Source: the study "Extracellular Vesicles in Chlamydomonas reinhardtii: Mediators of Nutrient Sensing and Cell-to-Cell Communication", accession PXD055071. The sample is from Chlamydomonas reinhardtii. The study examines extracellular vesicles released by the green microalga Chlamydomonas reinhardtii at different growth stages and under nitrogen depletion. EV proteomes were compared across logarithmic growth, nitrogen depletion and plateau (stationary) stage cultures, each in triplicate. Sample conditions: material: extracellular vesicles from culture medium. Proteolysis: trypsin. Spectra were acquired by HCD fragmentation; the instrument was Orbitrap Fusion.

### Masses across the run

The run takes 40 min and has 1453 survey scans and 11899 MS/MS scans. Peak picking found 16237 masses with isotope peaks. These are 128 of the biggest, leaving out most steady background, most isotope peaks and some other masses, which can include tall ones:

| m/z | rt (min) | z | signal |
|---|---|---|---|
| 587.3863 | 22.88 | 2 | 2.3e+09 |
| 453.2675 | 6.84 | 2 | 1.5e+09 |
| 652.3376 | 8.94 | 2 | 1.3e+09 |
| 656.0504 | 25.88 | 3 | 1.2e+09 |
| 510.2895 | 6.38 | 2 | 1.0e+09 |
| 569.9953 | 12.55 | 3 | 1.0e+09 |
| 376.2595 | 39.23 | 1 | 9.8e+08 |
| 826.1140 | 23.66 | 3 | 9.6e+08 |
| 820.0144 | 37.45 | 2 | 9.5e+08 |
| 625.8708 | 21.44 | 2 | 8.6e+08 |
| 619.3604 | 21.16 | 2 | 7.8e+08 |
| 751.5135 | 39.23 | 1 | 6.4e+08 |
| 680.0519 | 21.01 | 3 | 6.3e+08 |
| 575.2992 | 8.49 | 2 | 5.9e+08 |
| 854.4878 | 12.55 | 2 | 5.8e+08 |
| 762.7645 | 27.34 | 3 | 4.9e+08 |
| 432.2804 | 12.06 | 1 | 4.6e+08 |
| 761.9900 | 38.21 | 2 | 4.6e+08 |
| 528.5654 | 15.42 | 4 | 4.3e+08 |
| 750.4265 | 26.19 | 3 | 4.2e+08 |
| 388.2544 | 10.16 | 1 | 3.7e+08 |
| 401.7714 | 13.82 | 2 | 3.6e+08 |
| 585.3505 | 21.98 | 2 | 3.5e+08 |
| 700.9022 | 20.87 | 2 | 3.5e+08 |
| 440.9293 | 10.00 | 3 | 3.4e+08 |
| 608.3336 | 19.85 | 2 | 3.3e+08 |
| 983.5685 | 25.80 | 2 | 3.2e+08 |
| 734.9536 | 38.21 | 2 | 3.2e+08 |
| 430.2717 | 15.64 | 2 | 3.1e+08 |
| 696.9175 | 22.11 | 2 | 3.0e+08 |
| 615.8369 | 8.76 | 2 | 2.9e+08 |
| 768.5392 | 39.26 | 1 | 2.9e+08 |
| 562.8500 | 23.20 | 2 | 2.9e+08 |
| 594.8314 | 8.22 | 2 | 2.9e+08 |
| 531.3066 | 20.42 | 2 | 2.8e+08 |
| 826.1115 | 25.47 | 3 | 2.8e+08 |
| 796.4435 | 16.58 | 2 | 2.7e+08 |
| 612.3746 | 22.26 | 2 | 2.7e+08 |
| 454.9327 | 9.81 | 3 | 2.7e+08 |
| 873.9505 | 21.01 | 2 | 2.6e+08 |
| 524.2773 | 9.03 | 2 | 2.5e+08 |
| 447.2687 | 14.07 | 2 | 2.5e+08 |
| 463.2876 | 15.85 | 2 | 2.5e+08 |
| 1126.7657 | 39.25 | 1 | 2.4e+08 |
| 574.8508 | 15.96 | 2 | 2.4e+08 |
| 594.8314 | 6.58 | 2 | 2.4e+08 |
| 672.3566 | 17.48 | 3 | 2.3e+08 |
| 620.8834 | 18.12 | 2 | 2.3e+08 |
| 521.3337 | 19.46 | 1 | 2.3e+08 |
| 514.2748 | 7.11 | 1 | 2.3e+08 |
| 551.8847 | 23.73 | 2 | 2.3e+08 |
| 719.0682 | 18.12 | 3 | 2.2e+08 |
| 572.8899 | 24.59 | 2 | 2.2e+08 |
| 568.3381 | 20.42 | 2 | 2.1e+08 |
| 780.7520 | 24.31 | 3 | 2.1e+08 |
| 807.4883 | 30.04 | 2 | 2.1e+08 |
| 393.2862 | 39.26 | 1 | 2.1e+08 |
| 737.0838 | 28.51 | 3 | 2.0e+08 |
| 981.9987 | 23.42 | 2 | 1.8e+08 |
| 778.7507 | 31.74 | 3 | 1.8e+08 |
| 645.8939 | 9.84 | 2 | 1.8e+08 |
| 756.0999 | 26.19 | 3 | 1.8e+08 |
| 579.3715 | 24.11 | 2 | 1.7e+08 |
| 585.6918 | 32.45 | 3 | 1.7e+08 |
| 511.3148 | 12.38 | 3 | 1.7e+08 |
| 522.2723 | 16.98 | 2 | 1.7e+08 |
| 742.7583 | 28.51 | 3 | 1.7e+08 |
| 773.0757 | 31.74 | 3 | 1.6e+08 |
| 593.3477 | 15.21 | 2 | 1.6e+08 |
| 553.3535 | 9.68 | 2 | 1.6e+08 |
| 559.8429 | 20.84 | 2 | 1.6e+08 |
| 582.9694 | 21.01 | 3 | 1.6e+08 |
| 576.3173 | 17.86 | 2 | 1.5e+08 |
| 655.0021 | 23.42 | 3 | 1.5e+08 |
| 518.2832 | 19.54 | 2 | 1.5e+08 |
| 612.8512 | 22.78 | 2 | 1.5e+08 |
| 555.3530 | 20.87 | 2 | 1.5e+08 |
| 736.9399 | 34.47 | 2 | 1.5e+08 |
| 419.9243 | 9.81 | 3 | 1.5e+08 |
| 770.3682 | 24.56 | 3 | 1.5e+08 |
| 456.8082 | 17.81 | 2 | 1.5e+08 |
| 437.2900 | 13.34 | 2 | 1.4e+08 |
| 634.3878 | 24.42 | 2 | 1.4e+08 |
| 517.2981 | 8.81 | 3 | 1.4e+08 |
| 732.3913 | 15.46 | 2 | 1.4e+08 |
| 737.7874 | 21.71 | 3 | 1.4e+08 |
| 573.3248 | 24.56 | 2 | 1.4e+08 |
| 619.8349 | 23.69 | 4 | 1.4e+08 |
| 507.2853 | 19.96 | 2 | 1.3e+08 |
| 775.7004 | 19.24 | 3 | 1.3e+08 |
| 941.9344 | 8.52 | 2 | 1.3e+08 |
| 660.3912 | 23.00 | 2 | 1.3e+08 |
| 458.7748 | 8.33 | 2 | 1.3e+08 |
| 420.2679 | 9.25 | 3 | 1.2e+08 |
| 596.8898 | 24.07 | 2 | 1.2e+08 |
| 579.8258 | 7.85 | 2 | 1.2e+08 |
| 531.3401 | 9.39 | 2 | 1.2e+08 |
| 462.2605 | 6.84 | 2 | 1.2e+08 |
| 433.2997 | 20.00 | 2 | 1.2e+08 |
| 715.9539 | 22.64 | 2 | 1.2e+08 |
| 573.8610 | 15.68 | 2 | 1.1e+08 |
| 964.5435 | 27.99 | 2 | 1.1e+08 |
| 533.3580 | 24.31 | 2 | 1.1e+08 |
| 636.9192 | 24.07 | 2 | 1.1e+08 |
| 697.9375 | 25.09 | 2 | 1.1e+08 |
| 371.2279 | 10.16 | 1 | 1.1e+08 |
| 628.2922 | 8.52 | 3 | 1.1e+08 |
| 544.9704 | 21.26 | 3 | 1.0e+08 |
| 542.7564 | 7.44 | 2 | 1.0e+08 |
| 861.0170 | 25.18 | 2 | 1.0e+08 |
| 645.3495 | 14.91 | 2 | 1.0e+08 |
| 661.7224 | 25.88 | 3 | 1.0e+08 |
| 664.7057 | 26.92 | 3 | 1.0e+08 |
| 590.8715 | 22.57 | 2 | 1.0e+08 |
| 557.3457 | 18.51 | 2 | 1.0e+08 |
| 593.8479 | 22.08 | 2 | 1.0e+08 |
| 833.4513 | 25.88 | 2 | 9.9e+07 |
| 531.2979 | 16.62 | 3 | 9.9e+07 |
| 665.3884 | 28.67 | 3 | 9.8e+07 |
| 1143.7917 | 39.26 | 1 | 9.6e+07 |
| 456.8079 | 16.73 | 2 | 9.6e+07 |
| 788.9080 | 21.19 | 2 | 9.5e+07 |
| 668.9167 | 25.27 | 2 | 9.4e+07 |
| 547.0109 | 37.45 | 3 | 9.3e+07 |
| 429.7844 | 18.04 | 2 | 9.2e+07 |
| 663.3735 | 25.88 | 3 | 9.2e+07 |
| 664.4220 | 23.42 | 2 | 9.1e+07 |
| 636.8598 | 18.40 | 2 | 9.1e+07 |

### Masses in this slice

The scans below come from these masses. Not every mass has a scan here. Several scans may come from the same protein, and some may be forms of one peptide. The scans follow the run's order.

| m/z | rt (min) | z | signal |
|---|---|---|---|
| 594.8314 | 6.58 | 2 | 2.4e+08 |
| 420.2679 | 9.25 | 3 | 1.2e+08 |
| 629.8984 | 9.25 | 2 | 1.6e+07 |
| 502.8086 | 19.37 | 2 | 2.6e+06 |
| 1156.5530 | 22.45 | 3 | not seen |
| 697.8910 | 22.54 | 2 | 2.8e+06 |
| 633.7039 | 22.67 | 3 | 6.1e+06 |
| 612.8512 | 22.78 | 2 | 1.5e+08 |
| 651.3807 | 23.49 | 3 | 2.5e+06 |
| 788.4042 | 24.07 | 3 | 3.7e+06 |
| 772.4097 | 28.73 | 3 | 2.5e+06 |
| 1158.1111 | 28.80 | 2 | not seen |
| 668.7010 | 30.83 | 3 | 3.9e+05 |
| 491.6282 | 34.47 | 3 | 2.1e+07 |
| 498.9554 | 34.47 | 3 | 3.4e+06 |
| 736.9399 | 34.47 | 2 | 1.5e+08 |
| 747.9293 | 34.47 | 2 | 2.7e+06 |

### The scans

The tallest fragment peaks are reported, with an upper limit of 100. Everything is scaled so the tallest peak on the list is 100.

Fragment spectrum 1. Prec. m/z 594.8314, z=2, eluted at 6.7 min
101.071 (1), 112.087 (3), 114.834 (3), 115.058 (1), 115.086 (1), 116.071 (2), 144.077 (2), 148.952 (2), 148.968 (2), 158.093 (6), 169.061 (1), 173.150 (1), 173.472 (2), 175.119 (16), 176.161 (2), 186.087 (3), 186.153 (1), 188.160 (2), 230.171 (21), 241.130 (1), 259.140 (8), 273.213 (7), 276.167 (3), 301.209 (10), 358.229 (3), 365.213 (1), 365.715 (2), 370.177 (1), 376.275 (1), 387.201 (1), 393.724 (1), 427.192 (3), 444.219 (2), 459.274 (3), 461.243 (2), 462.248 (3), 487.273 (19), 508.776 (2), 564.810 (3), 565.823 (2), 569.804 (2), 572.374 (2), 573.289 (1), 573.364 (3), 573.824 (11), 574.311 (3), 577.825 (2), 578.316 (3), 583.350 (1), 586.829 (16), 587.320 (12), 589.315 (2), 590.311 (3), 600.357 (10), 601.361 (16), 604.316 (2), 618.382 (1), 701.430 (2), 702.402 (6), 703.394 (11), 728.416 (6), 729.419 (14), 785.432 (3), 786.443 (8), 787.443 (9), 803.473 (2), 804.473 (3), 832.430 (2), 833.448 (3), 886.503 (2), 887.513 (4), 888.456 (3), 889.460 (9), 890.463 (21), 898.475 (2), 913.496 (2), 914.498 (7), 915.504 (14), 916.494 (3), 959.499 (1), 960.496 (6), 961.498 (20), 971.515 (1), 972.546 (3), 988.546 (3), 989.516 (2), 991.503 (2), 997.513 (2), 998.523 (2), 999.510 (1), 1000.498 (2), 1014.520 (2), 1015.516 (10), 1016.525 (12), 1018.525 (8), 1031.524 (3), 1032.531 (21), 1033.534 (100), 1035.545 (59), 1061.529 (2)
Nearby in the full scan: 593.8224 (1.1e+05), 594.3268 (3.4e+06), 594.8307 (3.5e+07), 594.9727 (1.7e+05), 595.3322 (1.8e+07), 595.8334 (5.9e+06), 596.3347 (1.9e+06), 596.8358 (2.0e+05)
Fragment ions:
101.071  imm. Q
112.087  imm. R-NH3
158.093  y1-NH3
175.119  y1
230.171  cleaved tag
259.140  y2-NH3
273.213  a1
276.167  y2
301.209  b1
358.229  b2
387.201  y3-NH3
444.219  y4-NH3
459.274  a3
461.243  y4
487.273  b3
600.357  b4
728.416  b5
785.432  b6
888.456  y8
913.496  b7
997.513  b8-NH3
ID: [TMT6plex]-AGEIQGQTR
Confidence: 99%
Competing matches: nothing close
Protein: Elongation factor Tu, chloroplastic (CHLRE_12g498600v5, A0A2K3D3E1)

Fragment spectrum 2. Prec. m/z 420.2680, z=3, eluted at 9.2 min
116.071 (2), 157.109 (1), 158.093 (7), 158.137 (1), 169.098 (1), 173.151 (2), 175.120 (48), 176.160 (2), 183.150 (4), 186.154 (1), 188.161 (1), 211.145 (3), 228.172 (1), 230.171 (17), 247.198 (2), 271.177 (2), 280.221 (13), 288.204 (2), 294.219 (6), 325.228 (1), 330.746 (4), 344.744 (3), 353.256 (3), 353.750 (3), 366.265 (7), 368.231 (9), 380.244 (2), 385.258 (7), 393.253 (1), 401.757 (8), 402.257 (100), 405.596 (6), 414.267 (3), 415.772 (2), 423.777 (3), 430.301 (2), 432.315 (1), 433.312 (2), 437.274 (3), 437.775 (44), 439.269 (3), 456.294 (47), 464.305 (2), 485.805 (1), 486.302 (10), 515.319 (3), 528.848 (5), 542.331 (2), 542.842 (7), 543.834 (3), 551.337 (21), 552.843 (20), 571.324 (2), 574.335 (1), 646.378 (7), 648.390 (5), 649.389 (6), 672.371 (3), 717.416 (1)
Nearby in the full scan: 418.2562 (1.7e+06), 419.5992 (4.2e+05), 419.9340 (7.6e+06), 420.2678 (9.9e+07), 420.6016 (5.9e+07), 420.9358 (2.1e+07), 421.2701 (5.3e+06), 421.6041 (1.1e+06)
Fragment ions:
157.109  y1-H2O
158.093  y1-NH3
169.098  AP internal
175.120  y1
183.150  PL-CO internal
211.145  PL internal
230.171  cleaved tag
271.177  y2-NH3
288.204  y2
294.219  b1^2
344.744  b2^2
368.231  y3-NH3
385.258  y3
393.253  b3-H2O^2
402.257  b3^2
414.267  p-H2O^3
437.775  b4^2
439.269  y4-NH3
456.294  y4
486.302  b5^2
542.842  b6^2
571.324  y5
672.371  y6
ID: [TMT6plex]-K[TMT6plex]TDAPLR
Confidence: 99%
Competing matches: nothing close
Protein: Elongation factor Tu, chloroplastic (CHLRE_12g498600v5, A0A2K3D3E1)

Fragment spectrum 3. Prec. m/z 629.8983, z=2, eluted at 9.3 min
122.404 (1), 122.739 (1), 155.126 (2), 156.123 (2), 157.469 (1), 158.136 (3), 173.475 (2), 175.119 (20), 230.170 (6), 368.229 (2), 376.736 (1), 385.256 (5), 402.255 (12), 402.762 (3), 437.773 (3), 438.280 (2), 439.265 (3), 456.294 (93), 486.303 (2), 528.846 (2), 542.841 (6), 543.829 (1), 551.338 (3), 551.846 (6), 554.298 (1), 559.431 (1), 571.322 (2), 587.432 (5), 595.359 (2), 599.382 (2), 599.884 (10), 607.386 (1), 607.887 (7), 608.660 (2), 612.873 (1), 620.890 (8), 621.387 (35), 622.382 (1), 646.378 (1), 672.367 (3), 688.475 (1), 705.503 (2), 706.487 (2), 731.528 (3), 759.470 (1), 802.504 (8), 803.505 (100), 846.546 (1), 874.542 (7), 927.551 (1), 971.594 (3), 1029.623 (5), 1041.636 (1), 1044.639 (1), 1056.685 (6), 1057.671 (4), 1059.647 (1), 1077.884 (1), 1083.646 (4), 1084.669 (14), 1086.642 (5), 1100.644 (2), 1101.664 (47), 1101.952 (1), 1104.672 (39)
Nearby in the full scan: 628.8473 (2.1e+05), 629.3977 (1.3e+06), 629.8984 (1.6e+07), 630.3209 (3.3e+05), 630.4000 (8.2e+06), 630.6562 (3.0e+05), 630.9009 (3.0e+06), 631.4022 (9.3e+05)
Same neutral mass as scan 2, at another charge and at about the same time. The peaks in common include that scan's b4^2, b5^2, b6^2, y1, y3, y4, y5 and y6.
Fragment ions:
175.119  y1
230.170  cleaved tag
368.229  y3-NH3
385.256  y3
437.773  b4^2
438.280  y4-H2O
439.265  y4-NH3
456.294  y4
486.303  b5^2
542.841  b6^2
554.298  y5-NH3
559.431  a1
571.322  y5
587.432  b1
620.890  p-H2O^2
621.387  p-NH3^2
672.367  y6
688.475  b2
803.505  b3
846.546  a4
874.542  b4
971.594  b5
1056.685  a6
1084.669  b6
ID: [TMT6plex]-K[TMT6plex]TDAPLR
Confidence: 99%
Competing matches: nothing close
Protein: Elongation factor Tu, chloroplastic (CHLRE_12g498600v5, A0A2K3D3E1)

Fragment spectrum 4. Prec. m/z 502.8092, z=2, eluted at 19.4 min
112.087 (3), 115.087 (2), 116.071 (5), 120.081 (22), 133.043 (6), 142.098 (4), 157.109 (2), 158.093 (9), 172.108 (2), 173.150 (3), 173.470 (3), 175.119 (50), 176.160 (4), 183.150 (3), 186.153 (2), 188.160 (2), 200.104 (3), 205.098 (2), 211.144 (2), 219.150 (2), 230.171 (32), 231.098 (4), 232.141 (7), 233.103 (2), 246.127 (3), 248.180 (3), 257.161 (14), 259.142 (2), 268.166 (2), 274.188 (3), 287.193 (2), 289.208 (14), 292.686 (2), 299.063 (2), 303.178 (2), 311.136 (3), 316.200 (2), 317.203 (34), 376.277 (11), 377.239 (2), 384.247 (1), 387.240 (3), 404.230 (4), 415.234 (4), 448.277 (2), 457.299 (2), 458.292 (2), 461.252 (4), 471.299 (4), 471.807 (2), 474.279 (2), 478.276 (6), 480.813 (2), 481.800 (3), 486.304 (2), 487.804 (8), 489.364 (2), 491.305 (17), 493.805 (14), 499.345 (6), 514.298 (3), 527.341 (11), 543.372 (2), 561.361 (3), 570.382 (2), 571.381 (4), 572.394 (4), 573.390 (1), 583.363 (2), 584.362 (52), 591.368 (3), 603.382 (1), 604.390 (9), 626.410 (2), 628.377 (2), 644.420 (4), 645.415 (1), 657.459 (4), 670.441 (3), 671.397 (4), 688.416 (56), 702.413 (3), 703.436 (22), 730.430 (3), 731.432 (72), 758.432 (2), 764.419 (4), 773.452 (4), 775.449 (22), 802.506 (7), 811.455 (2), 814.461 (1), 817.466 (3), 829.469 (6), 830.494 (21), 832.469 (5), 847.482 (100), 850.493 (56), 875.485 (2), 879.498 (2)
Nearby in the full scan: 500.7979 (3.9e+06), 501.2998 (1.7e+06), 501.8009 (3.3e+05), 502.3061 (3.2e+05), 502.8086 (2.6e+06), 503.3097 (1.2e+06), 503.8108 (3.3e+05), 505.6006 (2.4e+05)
Fragment ions:
112.087  imm. R-NH3
120.081  imm. F
157.109  y1-H2O
158.093  y1-NH3
175.119  y1
183.150  PI-CO internal
205.098  GF internal
211.144  PI internal
230.171  cleaved tag
257.161  y2-NH3
268.166  PIG internal
274.188  y2
289.208  a1
317.203  b1
404.230  y3-NH3
415.234  PIGF internal
461.252  y4-NH3
478.276  y4
493.805  p-H2O^2
499.345  a3
527.341  b3
584.362  b4
591.368  y5
688.416  y6
703.436  a5
731.432  b5
802.506  a6
830.494  b6
ID: [TMT6plex]-SPIGFVR
Confidence: 99%
Competing matches: nothing close
Protein: Elongation factor Tu, chloroplastic (CHLRE_12g498600v5, A0A2K3D3E1)

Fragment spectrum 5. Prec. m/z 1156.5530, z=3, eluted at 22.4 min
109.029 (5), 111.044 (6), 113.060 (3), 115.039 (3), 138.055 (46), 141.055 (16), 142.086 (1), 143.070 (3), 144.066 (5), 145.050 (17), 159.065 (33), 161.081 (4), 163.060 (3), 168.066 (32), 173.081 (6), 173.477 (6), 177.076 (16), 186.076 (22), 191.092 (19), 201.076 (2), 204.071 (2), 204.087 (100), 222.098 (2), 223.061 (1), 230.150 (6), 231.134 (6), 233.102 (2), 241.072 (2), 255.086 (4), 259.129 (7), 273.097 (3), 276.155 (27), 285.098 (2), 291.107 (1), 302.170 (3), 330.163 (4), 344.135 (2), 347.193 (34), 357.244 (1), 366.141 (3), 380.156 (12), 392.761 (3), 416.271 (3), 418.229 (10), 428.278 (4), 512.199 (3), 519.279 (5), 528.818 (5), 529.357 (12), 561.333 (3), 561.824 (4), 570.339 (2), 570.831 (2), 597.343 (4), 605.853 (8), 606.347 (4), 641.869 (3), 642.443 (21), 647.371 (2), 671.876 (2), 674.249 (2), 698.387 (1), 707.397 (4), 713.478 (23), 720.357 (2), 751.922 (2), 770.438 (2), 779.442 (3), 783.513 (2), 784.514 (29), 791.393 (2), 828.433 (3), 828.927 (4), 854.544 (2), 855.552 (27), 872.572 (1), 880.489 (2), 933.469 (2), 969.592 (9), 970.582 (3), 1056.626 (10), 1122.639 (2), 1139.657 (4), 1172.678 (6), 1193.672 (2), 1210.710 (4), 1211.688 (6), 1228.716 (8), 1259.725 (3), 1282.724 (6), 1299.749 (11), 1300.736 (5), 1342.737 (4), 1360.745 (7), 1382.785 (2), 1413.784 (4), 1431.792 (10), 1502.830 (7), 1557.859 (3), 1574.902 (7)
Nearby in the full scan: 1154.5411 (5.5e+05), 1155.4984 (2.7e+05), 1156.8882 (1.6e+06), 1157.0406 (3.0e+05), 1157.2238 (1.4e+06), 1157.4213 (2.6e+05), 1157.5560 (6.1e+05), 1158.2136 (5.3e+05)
Fragment ions: no assignments
ID: no confident match

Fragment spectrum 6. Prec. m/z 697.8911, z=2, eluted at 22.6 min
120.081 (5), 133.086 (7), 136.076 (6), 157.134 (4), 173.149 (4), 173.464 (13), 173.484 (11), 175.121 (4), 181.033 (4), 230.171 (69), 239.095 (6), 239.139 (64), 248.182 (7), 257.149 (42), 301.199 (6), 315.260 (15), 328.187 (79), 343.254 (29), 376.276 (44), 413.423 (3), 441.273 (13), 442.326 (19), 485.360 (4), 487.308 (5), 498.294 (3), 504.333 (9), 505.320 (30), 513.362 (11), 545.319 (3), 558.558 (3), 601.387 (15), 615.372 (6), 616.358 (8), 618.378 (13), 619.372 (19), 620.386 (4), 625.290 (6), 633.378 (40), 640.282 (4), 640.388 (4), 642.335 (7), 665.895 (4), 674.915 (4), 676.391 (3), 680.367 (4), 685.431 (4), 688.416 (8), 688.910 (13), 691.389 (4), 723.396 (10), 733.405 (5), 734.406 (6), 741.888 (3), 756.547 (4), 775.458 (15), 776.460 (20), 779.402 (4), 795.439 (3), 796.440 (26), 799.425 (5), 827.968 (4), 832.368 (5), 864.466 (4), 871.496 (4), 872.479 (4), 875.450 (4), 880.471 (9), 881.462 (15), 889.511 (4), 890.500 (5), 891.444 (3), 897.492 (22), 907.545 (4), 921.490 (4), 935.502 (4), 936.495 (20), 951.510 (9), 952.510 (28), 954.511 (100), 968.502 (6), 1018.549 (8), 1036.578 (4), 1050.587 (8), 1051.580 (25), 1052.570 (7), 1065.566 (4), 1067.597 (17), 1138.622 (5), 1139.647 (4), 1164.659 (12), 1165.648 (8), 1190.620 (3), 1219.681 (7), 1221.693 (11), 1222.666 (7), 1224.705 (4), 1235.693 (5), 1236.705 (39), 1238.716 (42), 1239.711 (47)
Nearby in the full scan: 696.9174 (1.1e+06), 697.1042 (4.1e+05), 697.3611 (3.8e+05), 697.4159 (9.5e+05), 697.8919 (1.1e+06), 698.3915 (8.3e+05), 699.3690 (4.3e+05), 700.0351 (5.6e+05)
Fragment ions:
136.076  imm. Y
230.171  cleaved tag
239.139  b2-H2O
257.149  b2
328.187  b3
376.276  y1
441.273  b4
487.308  y2-H2O
498.294  b5
505.320  y2
615.372  y3-H2O
616.358  y3-NH3
633.378  y3
796.440  y4
880.471  y5-NH3
897.492  y5
936.495  y6-H2O
954.511  y6
1067.597  y7
1138.622  y8
ID: [Acetyl]-TIAIGTYQEK[TMT6plex]
Confidence: 99%
Competing matches: nothing close
Protein: Photosystem II D2 protein (psbD, P06007)
Probable second peptide in the scan: [TMT6plex]-LVAFDNQK[TMT6plex], charge 2, m/z 696.92; its peaks: b2 442.326, y2 504.333, b3 513.362, y3 618.378, y4 733.405, b5 775.458, y6 951.510, y7 1050.587

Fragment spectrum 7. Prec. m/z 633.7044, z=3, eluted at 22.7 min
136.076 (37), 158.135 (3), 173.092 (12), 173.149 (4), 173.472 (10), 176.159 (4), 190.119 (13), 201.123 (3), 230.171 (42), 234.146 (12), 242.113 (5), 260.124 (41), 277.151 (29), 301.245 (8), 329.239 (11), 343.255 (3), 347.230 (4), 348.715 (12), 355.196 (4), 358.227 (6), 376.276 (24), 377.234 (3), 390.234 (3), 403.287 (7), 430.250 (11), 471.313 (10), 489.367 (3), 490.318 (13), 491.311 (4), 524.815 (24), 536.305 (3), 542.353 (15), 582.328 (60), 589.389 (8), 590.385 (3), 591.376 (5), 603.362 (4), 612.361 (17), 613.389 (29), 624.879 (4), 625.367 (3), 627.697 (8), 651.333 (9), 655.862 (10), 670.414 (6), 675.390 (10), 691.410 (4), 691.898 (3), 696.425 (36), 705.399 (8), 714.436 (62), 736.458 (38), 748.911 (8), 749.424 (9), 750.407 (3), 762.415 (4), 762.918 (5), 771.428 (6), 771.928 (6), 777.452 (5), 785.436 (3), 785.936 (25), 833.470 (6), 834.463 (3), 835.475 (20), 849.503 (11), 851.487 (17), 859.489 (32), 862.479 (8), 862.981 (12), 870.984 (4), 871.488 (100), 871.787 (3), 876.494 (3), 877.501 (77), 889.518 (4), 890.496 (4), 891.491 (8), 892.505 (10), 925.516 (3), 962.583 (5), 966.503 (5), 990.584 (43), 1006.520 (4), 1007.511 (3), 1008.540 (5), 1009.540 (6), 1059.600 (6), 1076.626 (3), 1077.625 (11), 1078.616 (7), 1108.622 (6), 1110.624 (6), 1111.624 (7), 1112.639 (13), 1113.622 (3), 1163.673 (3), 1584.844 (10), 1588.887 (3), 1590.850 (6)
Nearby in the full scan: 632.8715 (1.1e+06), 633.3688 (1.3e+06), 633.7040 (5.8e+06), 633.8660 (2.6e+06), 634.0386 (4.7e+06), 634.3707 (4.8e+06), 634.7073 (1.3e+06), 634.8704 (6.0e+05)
Fragment ions:
230.171  cleaved tag
301.245  a1
329.239  b1
376.276  y1
490.318  y2
524.815  b5^2
582.328  b6^2
589.389  y3
627.697  p-H2O^3
655.862  b7^2
705.399  b8^2
736.458  y4
748.911  y8-NH3^2
762.415  b9^2
762.918  b9^2 iso1
785.936  y9^2
833.470  y5-H2O
834.463  y5-NH3
851.487  y5
966.503  y6
ID: [TMT6plex]-VGW[Trp->Kynurenin]K[TMT6plex]DDFVNK[TMT6plex]
Confidence: 90%
Competing matches: nothing close
Protein: Elongation factor Tu, chloroplastic (CHLRE_12g498600v5, A0A2K3D3E1)

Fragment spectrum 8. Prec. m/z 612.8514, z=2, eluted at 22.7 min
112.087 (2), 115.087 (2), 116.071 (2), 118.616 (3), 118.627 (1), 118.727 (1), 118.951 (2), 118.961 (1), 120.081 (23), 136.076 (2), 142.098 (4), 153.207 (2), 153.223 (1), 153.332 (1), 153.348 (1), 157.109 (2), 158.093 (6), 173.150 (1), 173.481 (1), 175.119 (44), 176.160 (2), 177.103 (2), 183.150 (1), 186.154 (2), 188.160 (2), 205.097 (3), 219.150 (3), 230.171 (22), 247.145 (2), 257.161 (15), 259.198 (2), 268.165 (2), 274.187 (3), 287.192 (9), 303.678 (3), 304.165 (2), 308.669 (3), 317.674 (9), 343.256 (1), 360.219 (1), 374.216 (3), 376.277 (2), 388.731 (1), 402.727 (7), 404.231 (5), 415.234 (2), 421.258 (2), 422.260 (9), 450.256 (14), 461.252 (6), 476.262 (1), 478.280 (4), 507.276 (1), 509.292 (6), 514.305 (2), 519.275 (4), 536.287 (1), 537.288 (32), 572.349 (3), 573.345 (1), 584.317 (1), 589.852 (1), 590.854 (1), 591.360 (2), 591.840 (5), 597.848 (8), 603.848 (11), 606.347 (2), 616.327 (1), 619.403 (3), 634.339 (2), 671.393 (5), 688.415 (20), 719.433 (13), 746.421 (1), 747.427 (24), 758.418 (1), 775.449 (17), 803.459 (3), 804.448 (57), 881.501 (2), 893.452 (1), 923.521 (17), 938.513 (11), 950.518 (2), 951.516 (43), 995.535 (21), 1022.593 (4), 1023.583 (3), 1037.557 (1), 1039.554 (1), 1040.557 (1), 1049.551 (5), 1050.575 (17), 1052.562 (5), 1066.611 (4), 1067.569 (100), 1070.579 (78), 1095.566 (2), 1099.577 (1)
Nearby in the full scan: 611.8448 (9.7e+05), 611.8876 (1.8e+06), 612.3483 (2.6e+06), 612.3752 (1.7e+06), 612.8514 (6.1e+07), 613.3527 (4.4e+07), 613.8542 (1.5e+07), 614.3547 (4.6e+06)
Relative to scan 4, the neutral mass is about 220.08 Da heavier. The peaks in common include that scan's y1, y2, y4, y5 and y6. Shifted by that mass: that scan's b1 to 537.288 (b3 here), b3 to 747.427 (b5 here), b4 to 804.448 (b6 here), b5 to 951.516 (b7 here), b6 to 1050.575 (b8 here).
Fragment ions:
112.087  imm. R-NH3
120.081  imm. F
136.076  imm. Y
157.109  y1-H2O
158.093  y1-NH3
175.119  y1
177.103  GF-CO internal
205.097  GF internal
219.150  FV-CO internal
230.171  cleaved tag
247.145  FV internal
257.161  y2-NH3
259.198  a1
268.165  PIG internal
274.187  y2
287.192  b1
304.165  GFV internal
404.231  y3-NH3
415.234  PIGF internal
421.258  y3
422.260  a2
450.256  b2
461.252  y4-NH3
478.280  y4
509.292  a3
514.305  PIGFV internal
519.275  b3-H2O
537.288  b3
591.360  y5
603.848  p-H2O^2
606.347  a4
616.327  b4-H2O
634.339  b4
671.393  y6-NH3
688.415  y6
719.433  a5
747.427  b5
758.418  y7-NH3
775.449  y7
804.448  b6
923.521  a7
938.513  y8
951.516  b7
1022.593  a8
1050.575  b8
ID: [TMT6plex]-GYSPIGFVR
Confidence: 99%
Competing matches: nothing close
Protein: Elongation factor Tu, chloroplastic (CHLRE_12g498600v5, A0A2K3D3E1)

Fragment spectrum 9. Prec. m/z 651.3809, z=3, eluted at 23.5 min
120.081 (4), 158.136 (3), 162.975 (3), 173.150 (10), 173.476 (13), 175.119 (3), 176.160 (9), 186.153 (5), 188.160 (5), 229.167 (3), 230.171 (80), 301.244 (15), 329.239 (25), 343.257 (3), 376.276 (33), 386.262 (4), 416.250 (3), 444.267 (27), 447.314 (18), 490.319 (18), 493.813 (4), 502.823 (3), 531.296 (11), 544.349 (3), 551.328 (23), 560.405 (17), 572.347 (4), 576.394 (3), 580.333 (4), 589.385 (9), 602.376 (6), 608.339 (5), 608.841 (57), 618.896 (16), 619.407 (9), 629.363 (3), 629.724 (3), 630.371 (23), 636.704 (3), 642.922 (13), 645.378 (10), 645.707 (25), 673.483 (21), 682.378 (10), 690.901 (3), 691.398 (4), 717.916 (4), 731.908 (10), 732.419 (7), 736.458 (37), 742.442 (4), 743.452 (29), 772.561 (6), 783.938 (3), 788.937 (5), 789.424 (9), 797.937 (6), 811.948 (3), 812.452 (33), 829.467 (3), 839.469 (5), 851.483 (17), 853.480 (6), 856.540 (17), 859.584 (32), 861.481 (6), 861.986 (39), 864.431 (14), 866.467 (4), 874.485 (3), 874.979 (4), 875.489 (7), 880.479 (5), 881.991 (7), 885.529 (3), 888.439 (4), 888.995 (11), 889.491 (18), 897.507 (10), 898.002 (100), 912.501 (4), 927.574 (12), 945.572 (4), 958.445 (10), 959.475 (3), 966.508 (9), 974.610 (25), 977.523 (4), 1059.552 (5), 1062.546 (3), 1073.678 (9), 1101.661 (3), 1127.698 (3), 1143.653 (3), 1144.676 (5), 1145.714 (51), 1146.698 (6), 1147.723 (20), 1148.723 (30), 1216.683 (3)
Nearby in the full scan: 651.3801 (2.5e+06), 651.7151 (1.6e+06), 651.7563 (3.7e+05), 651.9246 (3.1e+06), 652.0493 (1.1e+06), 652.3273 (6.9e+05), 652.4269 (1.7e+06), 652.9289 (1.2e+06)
Fragment ions:
120.081  imm. F
230.171  cleaved tag
301.244  a1
329.239  b1
376.276  y1
386.262  b2
490.319  y2
544.349  a3
551.328  b5^2
572.347  b3
589.385  y3
608.841  b6^2
645.378  p-H2O^3
645.707  p-NH3^3
682.378  b7^2
690.901  y7^2
691.398  y7^2 iso1
731.908  b8^2
736.458  y4
783.938  y8^2
788.937  b9^2
812.452  y9^2
851.483  y5
1101.661  b5
1216.683  b6
ID: [TMT6plex]-VGWK[TMT6plex]D[Carbamidomethyl]DFVNK[TMT6plex]
Confidence: 40%
Competing matches: something else (prob. 60%)
Protein: Elongation factor Tu, chloroplastic (CHLRE_12g498600v5, A0A2K3D3E1), if the peptide is right

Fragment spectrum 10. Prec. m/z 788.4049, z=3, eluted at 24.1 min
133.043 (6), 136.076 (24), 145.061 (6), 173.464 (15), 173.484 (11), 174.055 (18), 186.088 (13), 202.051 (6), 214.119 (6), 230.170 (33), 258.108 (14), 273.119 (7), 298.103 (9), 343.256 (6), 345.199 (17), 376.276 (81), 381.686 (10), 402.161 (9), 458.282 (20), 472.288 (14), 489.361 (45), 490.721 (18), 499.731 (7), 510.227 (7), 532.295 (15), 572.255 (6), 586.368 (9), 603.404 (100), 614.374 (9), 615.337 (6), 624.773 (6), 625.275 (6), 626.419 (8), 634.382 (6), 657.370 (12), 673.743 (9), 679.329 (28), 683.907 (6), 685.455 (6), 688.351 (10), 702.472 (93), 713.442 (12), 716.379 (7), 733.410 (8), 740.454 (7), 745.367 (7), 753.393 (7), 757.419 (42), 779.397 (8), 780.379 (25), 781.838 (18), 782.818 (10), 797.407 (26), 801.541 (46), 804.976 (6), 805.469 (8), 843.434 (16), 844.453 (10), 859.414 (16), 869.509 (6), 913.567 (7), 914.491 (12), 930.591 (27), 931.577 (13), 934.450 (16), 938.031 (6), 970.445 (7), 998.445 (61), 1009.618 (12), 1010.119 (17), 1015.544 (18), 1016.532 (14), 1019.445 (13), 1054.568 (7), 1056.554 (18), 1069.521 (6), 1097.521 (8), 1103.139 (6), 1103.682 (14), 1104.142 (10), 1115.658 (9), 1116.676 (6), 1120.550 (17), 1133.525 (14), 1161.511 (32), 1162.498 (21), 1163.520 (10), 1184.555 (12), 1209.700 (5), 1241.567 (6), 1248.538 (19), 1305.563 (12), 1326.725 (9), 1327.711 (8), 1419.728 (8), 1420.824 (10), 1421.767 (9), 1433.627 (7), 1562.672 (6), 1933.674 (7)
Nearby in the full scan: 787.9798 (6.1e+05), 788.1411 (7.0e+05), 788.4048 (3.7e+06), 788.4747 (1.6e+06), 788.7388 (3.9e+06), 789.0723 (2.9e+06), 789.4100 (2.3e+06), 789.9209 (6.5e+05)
Fragment ions:
136.076  imm. Y
145.061  SG internal
186.088  GQ internal
214.119  VN internal
230.170  cleaved tag
258.108  QE internal
273.119  SGQ internal
376.276  y1
402.161  SGQE internal
489.361  y2
532.295  b3
603.404  y3
679.329  b4
702.472  y4
716.379  b5-CH4SO
780.379  b5
801.541  y5
930.591  y6
934.450  b6-CH4SO
970.445  a6
998.445  b6
1115.658  y8
1161.511  b7
1241.567  b9-CH4SO
1248.538  b8
1305.563  b9
1433.627  b10
1562.672  b11
ID: [TMT6plex]-STNM[Oxidation]TW[Dioxidation]YSGQEVVNLK[TMT6plex]
Confidence: 90%
Competing matches: nothing close
Protein: Elongation factor Tu, chloroplastic (CHLRE_12g498600v5, A0A2K3D3E1)

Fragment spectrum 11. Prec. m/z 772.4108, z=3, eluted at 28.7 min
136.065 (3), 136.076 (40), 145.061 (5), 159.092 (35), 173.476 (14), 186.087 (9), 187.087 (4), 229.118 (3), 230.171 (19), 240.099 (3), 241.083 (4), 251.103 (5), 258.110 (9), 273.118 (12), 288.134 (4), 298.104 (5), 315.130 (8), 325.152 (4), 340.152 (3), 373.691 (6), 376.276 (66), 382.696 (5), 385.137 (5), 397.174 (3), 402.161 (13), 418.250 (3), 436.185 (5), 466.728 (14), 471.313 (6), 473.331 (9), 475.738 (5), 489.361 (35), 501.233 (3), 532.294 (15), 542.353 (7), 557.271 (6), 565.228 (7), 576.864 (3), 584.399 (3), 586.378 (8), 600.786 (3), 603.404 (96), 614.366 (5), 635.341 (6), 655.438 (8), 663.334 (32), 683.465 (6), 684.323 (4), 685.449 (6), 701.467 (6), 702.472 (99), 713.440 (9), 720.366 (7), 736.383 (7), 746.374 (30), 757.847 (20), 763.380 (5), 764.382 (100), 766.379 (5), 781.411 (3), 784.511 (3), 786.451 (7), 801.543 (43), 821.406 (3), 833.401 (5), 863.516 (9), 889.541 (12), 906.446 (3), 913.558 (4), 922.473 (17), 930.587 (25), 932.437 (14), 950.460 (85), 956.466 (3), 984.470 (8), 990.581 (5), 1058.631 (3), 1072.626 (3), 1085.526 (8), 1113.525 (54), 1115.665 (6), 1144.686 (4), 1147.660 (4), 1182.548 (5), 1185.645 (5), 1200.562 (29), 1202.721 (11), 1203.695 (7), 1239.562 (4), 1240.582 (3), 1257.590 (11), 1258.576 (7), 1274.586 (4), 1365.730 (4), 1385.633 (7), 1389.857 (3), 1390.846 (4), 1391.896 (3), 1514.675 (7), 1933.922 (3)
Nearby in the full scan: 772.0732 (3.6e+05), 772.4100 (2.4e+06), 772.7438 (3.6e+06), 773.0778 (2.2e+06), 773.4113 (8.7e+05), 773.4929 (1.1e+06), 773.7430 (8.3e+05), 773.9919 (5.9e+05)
Relative to scan 10, the neutral mass is about 47.98 Da lighter. Shared peaks include scan 10's b3, y1, y2, y3, y4, y5, y6 and y8. Shifted by that mass: scan 10's b6 to 950.460, b7 to 1113.525, b8 to 1200.562, b9 to 1257.590, b10 to 1385.633.
Fragment ions:
136.076  imm. Y
145.061  SG internal
159.092  imm. W
186.087  GQ internal
229.118  EV internal
230.171  cleaved tag
240.099  QE-H2O internal
251.103  YS internal
258.110  QE internal
273.118  SGQ internal
288.134  TW internal
315.130  GQE internal
376.276  y1
402.161  SGQE internal
418.250  b2
436.185  YSGQ internal
489.361  y2
532.294  b3
586.378  y3-NH3
603.404  y3
635.341  a4
663.334  b4
685.449  y4-NH3
702.472  y4
736.383  a5
746.374  b5-H2O
764.382  b5
784.511  y5-NH3
801.543  y5
913.558  y6-NH3
930.587  y6
950.460  b6
1085.526  a7
1113.525  b7
1115.665  y8
1182.548  b8-H2O
1200.562  b8
1239.562  b9-H2O
1257.590  b9
1385.633  b10
1514.675  b11
ID: [TMT6plex]-STNMTWYSGQEVVNLK[TMT6plex]
Confidence: 99%
Competing matches: nothing close
Protein: Elongation factor Tu, chloroplastic (CHLRE_12g498600v5, A0A2K3D3E1)

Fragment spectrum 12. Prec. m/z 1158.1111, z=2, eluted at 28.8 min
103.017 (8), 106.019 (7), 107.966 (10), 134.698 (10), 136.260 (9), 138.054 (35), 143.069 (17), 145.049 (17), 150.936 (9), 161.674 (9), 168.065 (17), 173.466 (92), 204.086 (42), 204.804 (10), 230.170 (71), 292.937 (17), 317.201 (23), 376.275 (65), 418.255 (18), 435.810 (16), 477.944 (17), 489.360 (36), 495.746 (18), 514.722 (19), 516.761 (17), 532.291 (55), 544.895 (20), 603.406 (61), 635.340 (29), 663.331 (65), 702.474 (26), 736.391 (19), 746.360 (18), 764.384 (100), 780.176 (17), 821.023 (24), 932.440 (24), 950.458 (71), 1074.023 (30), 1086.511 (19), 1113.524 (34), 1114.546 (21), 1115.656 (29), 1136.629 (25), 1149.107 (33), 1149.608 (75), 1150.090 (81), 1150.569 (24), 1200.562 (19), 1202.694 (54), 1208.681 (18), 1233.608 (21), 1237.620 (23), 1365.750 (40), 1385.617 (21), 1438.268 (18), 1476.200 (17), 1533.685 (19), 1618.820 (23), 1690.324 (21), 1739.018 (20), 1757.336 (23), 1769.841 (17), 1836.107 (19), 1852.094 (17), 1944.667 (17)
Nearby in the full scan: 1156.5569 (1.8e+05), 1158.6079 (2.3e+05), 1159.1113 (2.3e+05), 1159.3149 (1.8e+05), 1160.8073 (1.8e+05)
Same neutral mass as scan 11, at another charge and at about the same time. The peaks in common include scan 11's b7, b8, b10, y1, y2, y3, y4 and y8.
Fragment ions:
230.170  cleaved tag
317.201  b1
376.275  y1
418.255  b2
489.360  y2
532.291  b3
603.406  y3
635.340  a4
663.331  b4
702.474  y4
746.360  b5-H2O
764.384  b5
932.440  b6-H2O
950.458  b6
1113.524  b7
1115.656  y8
1149.107  p-H2O^2
1149.608  p-NH3^2
1200.562  b8
1202.694  y9
1365.750  y10
1385.617  b10
ID: [TMT6plex]-STNMTWYSGQEVVNLK[TMT6plex]
Confidence: 99%
Competing matches: nothing close
Protein: Elongation factor Tu, chloroplastic (CHLRE_12g498600v5, A0A2K3D3E1)

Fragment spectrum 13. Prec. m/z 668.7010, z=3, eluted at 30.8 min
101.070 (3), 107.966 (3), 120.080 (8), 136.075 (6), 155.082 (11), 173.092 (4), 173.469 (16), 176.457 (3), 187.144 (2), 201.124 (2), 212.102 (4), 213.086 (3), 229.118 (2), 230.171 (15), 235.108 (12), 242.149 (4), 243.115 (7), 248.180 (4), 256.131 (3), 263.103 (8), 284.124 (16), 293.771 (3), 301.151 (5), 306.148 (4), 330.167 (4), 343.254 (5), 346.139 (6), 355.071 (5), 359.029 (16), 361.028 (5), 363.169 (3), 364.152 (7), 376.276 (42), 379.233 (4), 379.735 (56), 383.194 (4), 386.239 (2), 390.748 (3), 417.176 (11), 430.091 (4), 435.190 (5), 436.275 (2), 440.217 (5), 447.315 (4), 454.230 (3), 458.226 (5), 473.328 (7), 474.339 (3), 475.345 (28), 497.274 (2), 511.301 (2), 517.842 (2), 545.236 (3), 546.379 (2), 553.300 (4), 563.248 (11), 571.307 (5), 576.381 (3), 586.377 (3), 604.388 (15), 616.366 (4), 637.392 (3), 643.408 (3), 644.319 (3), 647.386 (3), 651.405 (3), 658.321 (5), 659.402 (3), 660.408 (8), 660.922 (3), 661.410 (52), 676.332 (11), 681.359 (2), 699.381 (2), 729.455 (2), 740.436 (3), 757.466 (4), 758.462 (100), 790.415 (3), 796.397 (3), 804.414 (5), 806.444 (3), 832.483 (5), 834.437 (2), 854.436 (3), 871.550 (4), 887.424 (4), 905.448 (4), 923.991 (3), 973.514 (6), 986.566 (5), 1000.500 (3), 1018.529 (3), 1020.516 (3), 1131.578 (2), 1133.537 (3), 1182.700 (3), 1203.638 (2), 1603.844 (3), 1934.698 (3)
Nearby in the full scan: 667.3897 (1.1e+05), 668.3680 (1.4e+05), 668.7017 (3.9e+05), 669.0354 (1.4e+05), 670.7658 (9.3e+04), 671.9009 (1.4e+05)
Fragment ions:
101.070  imm. Q
120.080  imm. F
155.082  PG internal
173.092  TA internal
201.124  LD-CO internal
229.118  LD internal
230.171  cleaved tag
235.108  a2
242.149  QI internal
263.103  b2
284.124  PGE internal
301.151  TAQ internal
330.167  TLD internal
346.139  b3-H2O
364.152  b3
376.276  y1
379.735  y5^2
383.194  DIPG internal
417.176  b4-H2O
435.190  b4
436.275  y6^2
458.226  QTLD internal
475.345  y2
545.236  b5-H2O
563.248  b5
586.377  y3-H2O
604.388  y3
658.321  b6-H2O
661.410  y4
676.332  b6
758.462  y5
871.550  y6
887.424  b8-H2O
905.448  b8
986.566  y7
1000.500  b9-H2O
1018.529  b9
1133.537  b10
1182.700  y9-H2O
ID: DFTAQIQTLDIPGEVK[TMT6plex]
Confidence: 99%
Competing matches: nothing close
Protein: Elongation factor Tu, chloroplastic (CHLRE_12g498600v5, A0A2K3D3E1)

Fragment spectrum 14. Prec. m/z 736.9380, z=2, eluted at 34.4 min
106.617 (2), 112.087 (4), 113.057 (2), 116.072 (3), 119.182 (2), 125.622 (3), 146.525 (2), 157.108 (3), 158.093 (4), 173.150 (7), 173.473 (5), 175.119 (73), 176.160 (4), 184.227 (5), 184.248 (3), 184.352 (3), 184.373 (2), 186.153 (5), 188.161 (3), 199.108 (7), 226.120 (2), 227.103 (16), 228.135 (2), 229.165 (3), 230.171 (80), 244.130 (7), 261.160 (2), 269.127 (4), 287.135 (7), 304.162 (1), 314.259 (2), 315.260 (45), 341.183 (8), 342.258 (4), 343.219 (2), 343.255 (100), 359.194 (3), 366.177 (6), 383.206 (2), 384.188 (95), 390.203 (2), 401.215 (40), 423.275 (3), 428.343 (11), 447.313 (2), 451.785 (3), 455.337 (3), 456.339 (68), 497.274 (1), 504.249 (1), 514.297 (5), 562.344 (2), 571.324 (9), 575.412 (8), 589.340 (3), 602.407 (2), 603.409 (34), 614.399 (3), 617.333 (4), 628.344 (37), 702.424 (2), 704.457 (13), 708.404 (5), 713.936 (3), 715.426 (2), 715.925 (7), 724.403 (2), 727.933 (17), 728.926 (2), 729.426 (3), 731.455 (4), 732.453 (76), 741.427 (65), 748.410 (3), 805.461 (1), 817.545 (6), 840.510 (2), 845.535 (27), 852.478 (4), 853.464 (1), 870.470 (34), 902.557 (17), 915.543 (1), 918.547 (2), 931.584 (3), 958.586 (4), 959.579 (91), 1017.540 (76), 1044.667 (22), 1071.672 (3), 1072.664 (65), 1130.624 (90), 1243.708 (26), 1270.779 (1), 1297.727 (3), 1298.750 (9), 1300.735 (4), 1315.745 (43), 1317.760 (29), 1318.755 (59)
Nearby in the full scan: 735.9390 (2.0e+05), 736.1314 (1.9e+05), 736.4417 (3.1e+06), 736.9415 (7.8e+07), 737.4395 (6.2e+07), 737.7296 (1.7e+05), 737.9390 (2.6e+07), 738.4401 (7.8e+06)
Fragment ions:
112.087  imm. R-NH3
157.108  y1-H2O
158.093  y1-NH3
175.119  y1
199.108  PE-CO internal
227.103  PE internal
228.135  LGG internal
230.171  cleaved tag
261.160  LF internal
287.135  y2-NH3
304.162  y2
315.260  a1
343.255  b1
383.206  y3-H2O
384.188  y3-NH3
390.203  LFE internal
401.215  y3
428.343  a2
456.339  b2
497.274  y4-NH3
514.297  y4
571.324  y5
575.412  a3
603.409  b3
628.344  y6
704.457  a4
724.403  y7-NH3
727.933  p-H2O^2
732.453  b4
741.427  y7
817.545  a5
845.535  b5
870.470  y8
902.557  b6
931.584  a7
959.579  b7
1017.540  y9
1044.667  a8
1072.664  b8
1130.624  y10
1298.750  b10
ID: [TMT6plex]-LLFELGGIPER
Confidence: 99%
Competing matches: nothing close
Protein: Elongation factor Tu, chloroplastic (CHLRE_12g498600v5, A0A2K3D3E1)

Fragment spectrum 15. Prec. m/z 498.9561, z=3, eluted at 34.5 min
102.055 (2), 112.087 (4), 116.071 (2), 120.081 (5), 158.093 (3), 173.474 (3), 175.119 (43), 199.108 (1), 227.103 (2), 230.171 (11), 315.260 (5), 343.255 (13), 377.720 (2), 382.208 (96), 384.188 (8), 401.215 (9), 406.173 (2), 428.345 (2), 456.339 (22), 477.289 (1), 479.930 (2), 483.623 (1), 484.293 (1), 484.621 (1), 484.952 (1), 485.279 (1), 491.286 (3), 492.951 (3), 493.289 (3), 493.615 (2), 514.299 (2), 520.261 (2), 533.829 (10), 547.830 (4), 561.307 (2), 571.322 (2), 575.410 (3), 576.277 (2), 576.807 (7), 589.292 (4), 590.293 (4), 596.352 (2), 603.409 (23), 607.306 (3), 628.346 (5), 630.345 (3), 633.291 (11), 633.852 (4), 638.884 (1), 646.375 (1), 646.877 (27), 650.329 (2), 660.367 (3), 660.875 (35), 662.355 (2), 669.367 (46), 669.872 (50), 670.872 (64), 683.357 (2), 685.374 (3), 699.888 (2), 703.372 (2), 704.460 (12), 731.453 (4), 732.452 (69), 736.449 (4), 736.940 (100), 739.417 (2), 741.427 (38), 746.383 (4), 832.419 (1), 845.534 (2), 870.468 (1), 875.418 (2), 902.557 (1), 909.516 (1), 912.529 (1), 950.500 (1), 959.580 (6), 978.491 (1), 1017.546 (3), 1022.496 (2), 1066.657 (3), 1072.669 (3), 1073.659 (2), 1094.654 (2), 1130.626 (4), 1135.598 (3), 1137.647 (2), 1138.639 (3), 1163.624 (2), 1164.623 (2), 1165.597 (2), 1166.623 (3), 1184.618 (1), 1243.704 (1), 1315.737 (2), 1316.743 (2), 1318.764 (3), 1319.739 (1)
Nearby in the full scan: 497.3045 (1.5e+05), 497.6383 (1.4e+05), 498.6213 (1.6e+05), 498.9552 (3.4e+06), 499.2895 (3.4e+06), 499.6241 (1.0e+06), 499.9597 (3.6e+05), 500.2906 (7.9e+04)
Fragment ions: no assignments
ID: unidentified

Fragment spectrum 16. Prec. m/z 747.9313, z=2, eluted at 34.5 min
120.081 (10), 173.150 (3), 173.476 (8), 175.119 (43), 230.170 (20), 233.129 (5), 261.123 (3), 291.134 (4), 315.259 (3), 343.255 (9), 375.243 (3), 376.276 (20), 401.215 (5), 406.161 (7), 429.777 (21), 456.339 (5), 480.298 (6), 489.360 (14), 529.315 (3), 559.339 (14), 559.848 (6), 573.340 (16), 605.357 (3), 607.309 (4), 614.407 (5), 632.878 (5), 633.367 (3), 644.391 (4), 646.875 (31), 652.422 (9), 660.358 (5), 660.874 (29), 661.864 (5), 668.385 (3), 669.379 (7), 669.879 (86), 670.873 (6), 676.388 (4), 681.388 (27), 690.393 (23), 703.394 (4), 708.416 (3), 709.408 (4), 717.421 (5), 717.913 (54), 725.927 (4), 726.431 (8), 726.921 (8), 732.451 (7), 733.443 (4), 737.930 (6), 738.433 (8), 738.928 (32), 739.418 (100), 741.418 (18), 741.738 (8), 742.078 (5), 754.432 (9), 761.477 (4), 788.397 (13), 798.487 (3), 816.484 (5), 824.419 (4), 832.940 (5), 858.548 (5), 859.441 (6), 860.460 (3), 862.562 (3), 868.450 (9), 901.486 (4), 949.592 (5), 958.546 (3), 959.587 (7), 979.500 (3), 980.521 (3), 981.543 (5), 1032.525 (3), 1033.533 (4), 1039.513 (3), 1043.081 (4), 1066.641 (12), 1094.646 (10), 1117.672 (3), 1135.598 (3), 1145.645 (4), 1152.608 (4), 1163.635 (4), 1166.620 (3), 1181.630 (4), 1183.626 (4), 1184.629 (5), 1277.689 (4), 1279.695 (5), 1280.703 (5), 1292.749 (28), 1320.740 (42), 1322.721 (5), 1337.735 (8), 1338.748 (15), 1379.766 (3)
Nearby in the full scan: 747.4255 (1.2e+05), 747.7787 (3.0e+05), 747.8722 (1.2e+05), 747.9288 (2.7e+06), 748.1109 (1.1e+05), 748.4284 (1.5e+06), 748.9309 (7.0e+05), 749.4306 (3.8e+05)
Relative to scan 14, the neutral mass is about 21.99 Da heavier. Shared peaks include that scan's b1, b2, y1, y3 and y7. Shifted by that mass: scan 14's b4 to 754.432, b8 to 1094.646, b10 to 1320.740, y9 to 1039.513, y10 to 1152.608.
Fragment ions:
120.081  imm. F
175.119  y1
230.170  cleaved tag
315.259  a1
343.255  b1
401.215  y3
456.339  b2
738.928  p-H2O^2
739.418  p-NH3^2
741.418  y7
754.432  b4
1039.513  y9
1094.646  b8
1152.608  y10
1292.749  a10
1320.740  b10
ID: [TMT6plex]-LLFELGGIPER with a sodium ion in place of a proton (+21.982 Da); the site is not settled
Confidence: 90%
Competing matches: nothing close
Protein: Elongation factor Tu, chloroplastic (CHLRE_12g498600v5, A0A2K3D3E1)

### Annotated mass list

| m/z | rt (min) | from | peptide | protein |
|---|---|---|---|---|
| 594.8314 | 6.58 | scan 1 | [TMT6plex]-AGEIQGQTR | Elongation factor Tu, chloroplastic (A0A2K3D3E1) |
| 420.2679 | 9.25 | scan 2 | [TMT6plex]-K[TMT6plex]TDAPLR | Elongation factor Tu, chloroplastic (A0A2K3D3E1) |
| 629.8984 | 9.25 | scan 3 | [TMT6plex]-K[TMT6plex]TDAPLR | Elongation factor Tu, chloroplastic (A0A2K3D3E1) |
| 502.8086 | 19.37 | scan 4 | [TMT6plex]-SPIGFVR | Elongation factor Tu, chloroplastic (A0A2K3D3E1) |
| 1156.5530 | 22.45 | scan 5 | no label | - |
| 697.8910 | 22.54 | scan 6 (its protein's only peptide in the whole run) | [Acetyl]-TIAIGTYQEK[TMT6plex] | psbD (rests on one peptide) |
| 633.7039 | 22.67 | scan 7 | [TMT6plex]-VGW[Trp->Kynurenin]K[TMT6plex]DDFVNK[TMT6plex] | Elongation factor Tu, chloroplastic (A0A2K3D3E1) |
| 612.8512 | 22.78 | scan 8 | [TMT6plex]-GYSPIGFVR | Elongation factor Tu, chloroplastic (A0A2K3D3E1) |
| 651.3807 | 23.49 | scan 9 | [TMT6plex]-VGWK[TMT6plex]D[Carbamidomethyl]DFVNK[TMT6plex] (only a guess) | Elongation factor Tu, chloroplastic (A0A2K3D3E1), if the peptide is right |
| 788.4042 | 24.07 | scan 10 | [TMT6plex]-STNM[Oxidation]TW[Dioxidation]YSGQEVVNLK[TMT6plex] | Elongation factor Tu, chloroplastic (A0A2K3D3E1) |
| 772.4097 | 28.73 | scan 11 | [TMT6plex]-STNMTWYSGQEVVNLK[TMT6plex] | Elongation factor Tu, chloroplastic (A0A2K3D3E1) |
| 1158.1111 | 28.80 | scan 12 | [TMT6plex]-STNMTWYSGQEVVNLK[TMT6plex] | Elongation factor Tu, chloroplastic (A0A2K3D3E1) |
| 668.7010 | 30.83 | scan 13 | DFTAQIQTLDIPGEVK[TMT6plex] | Elongation factor Tu, chloroplastic (A0A2K3D3E1) |
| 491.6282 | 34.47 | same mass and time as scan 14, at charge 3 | [TMT6plex]-LLFELGGIPER | Elongation factor Tu, chloroplastic (A0A2K3D3E1) |
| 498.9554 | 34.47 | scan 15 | no label | - |
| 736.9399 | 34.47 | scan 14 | [TMT6plex]-LLFELGGIPER | Elongation factor Tu, chloroplastic (A0A2K3D3E1) |
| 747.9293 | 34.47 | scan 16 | [TMT6plex]-LLFELGGIPER with a sodium ion in place of a proton (+21.982 Da); the site is not settled | Elongation factor Tu, chloroplastic (A0A2K3D3E1) |

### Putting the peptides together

- Scans 1, 2, 3, 4, 7, 8, 10, 11, 12, 13, 14 and 16: 8 peptides of Elongation factor Tu, chloroplastic (CHLRE_12g498600v5, A0A2K3D3E1). These scans cover residues 66-76, 172-180, 227-236, 255-270, 293-299, 397-412 and 414-422 of its 502 residues. Scan 9 may belong here too.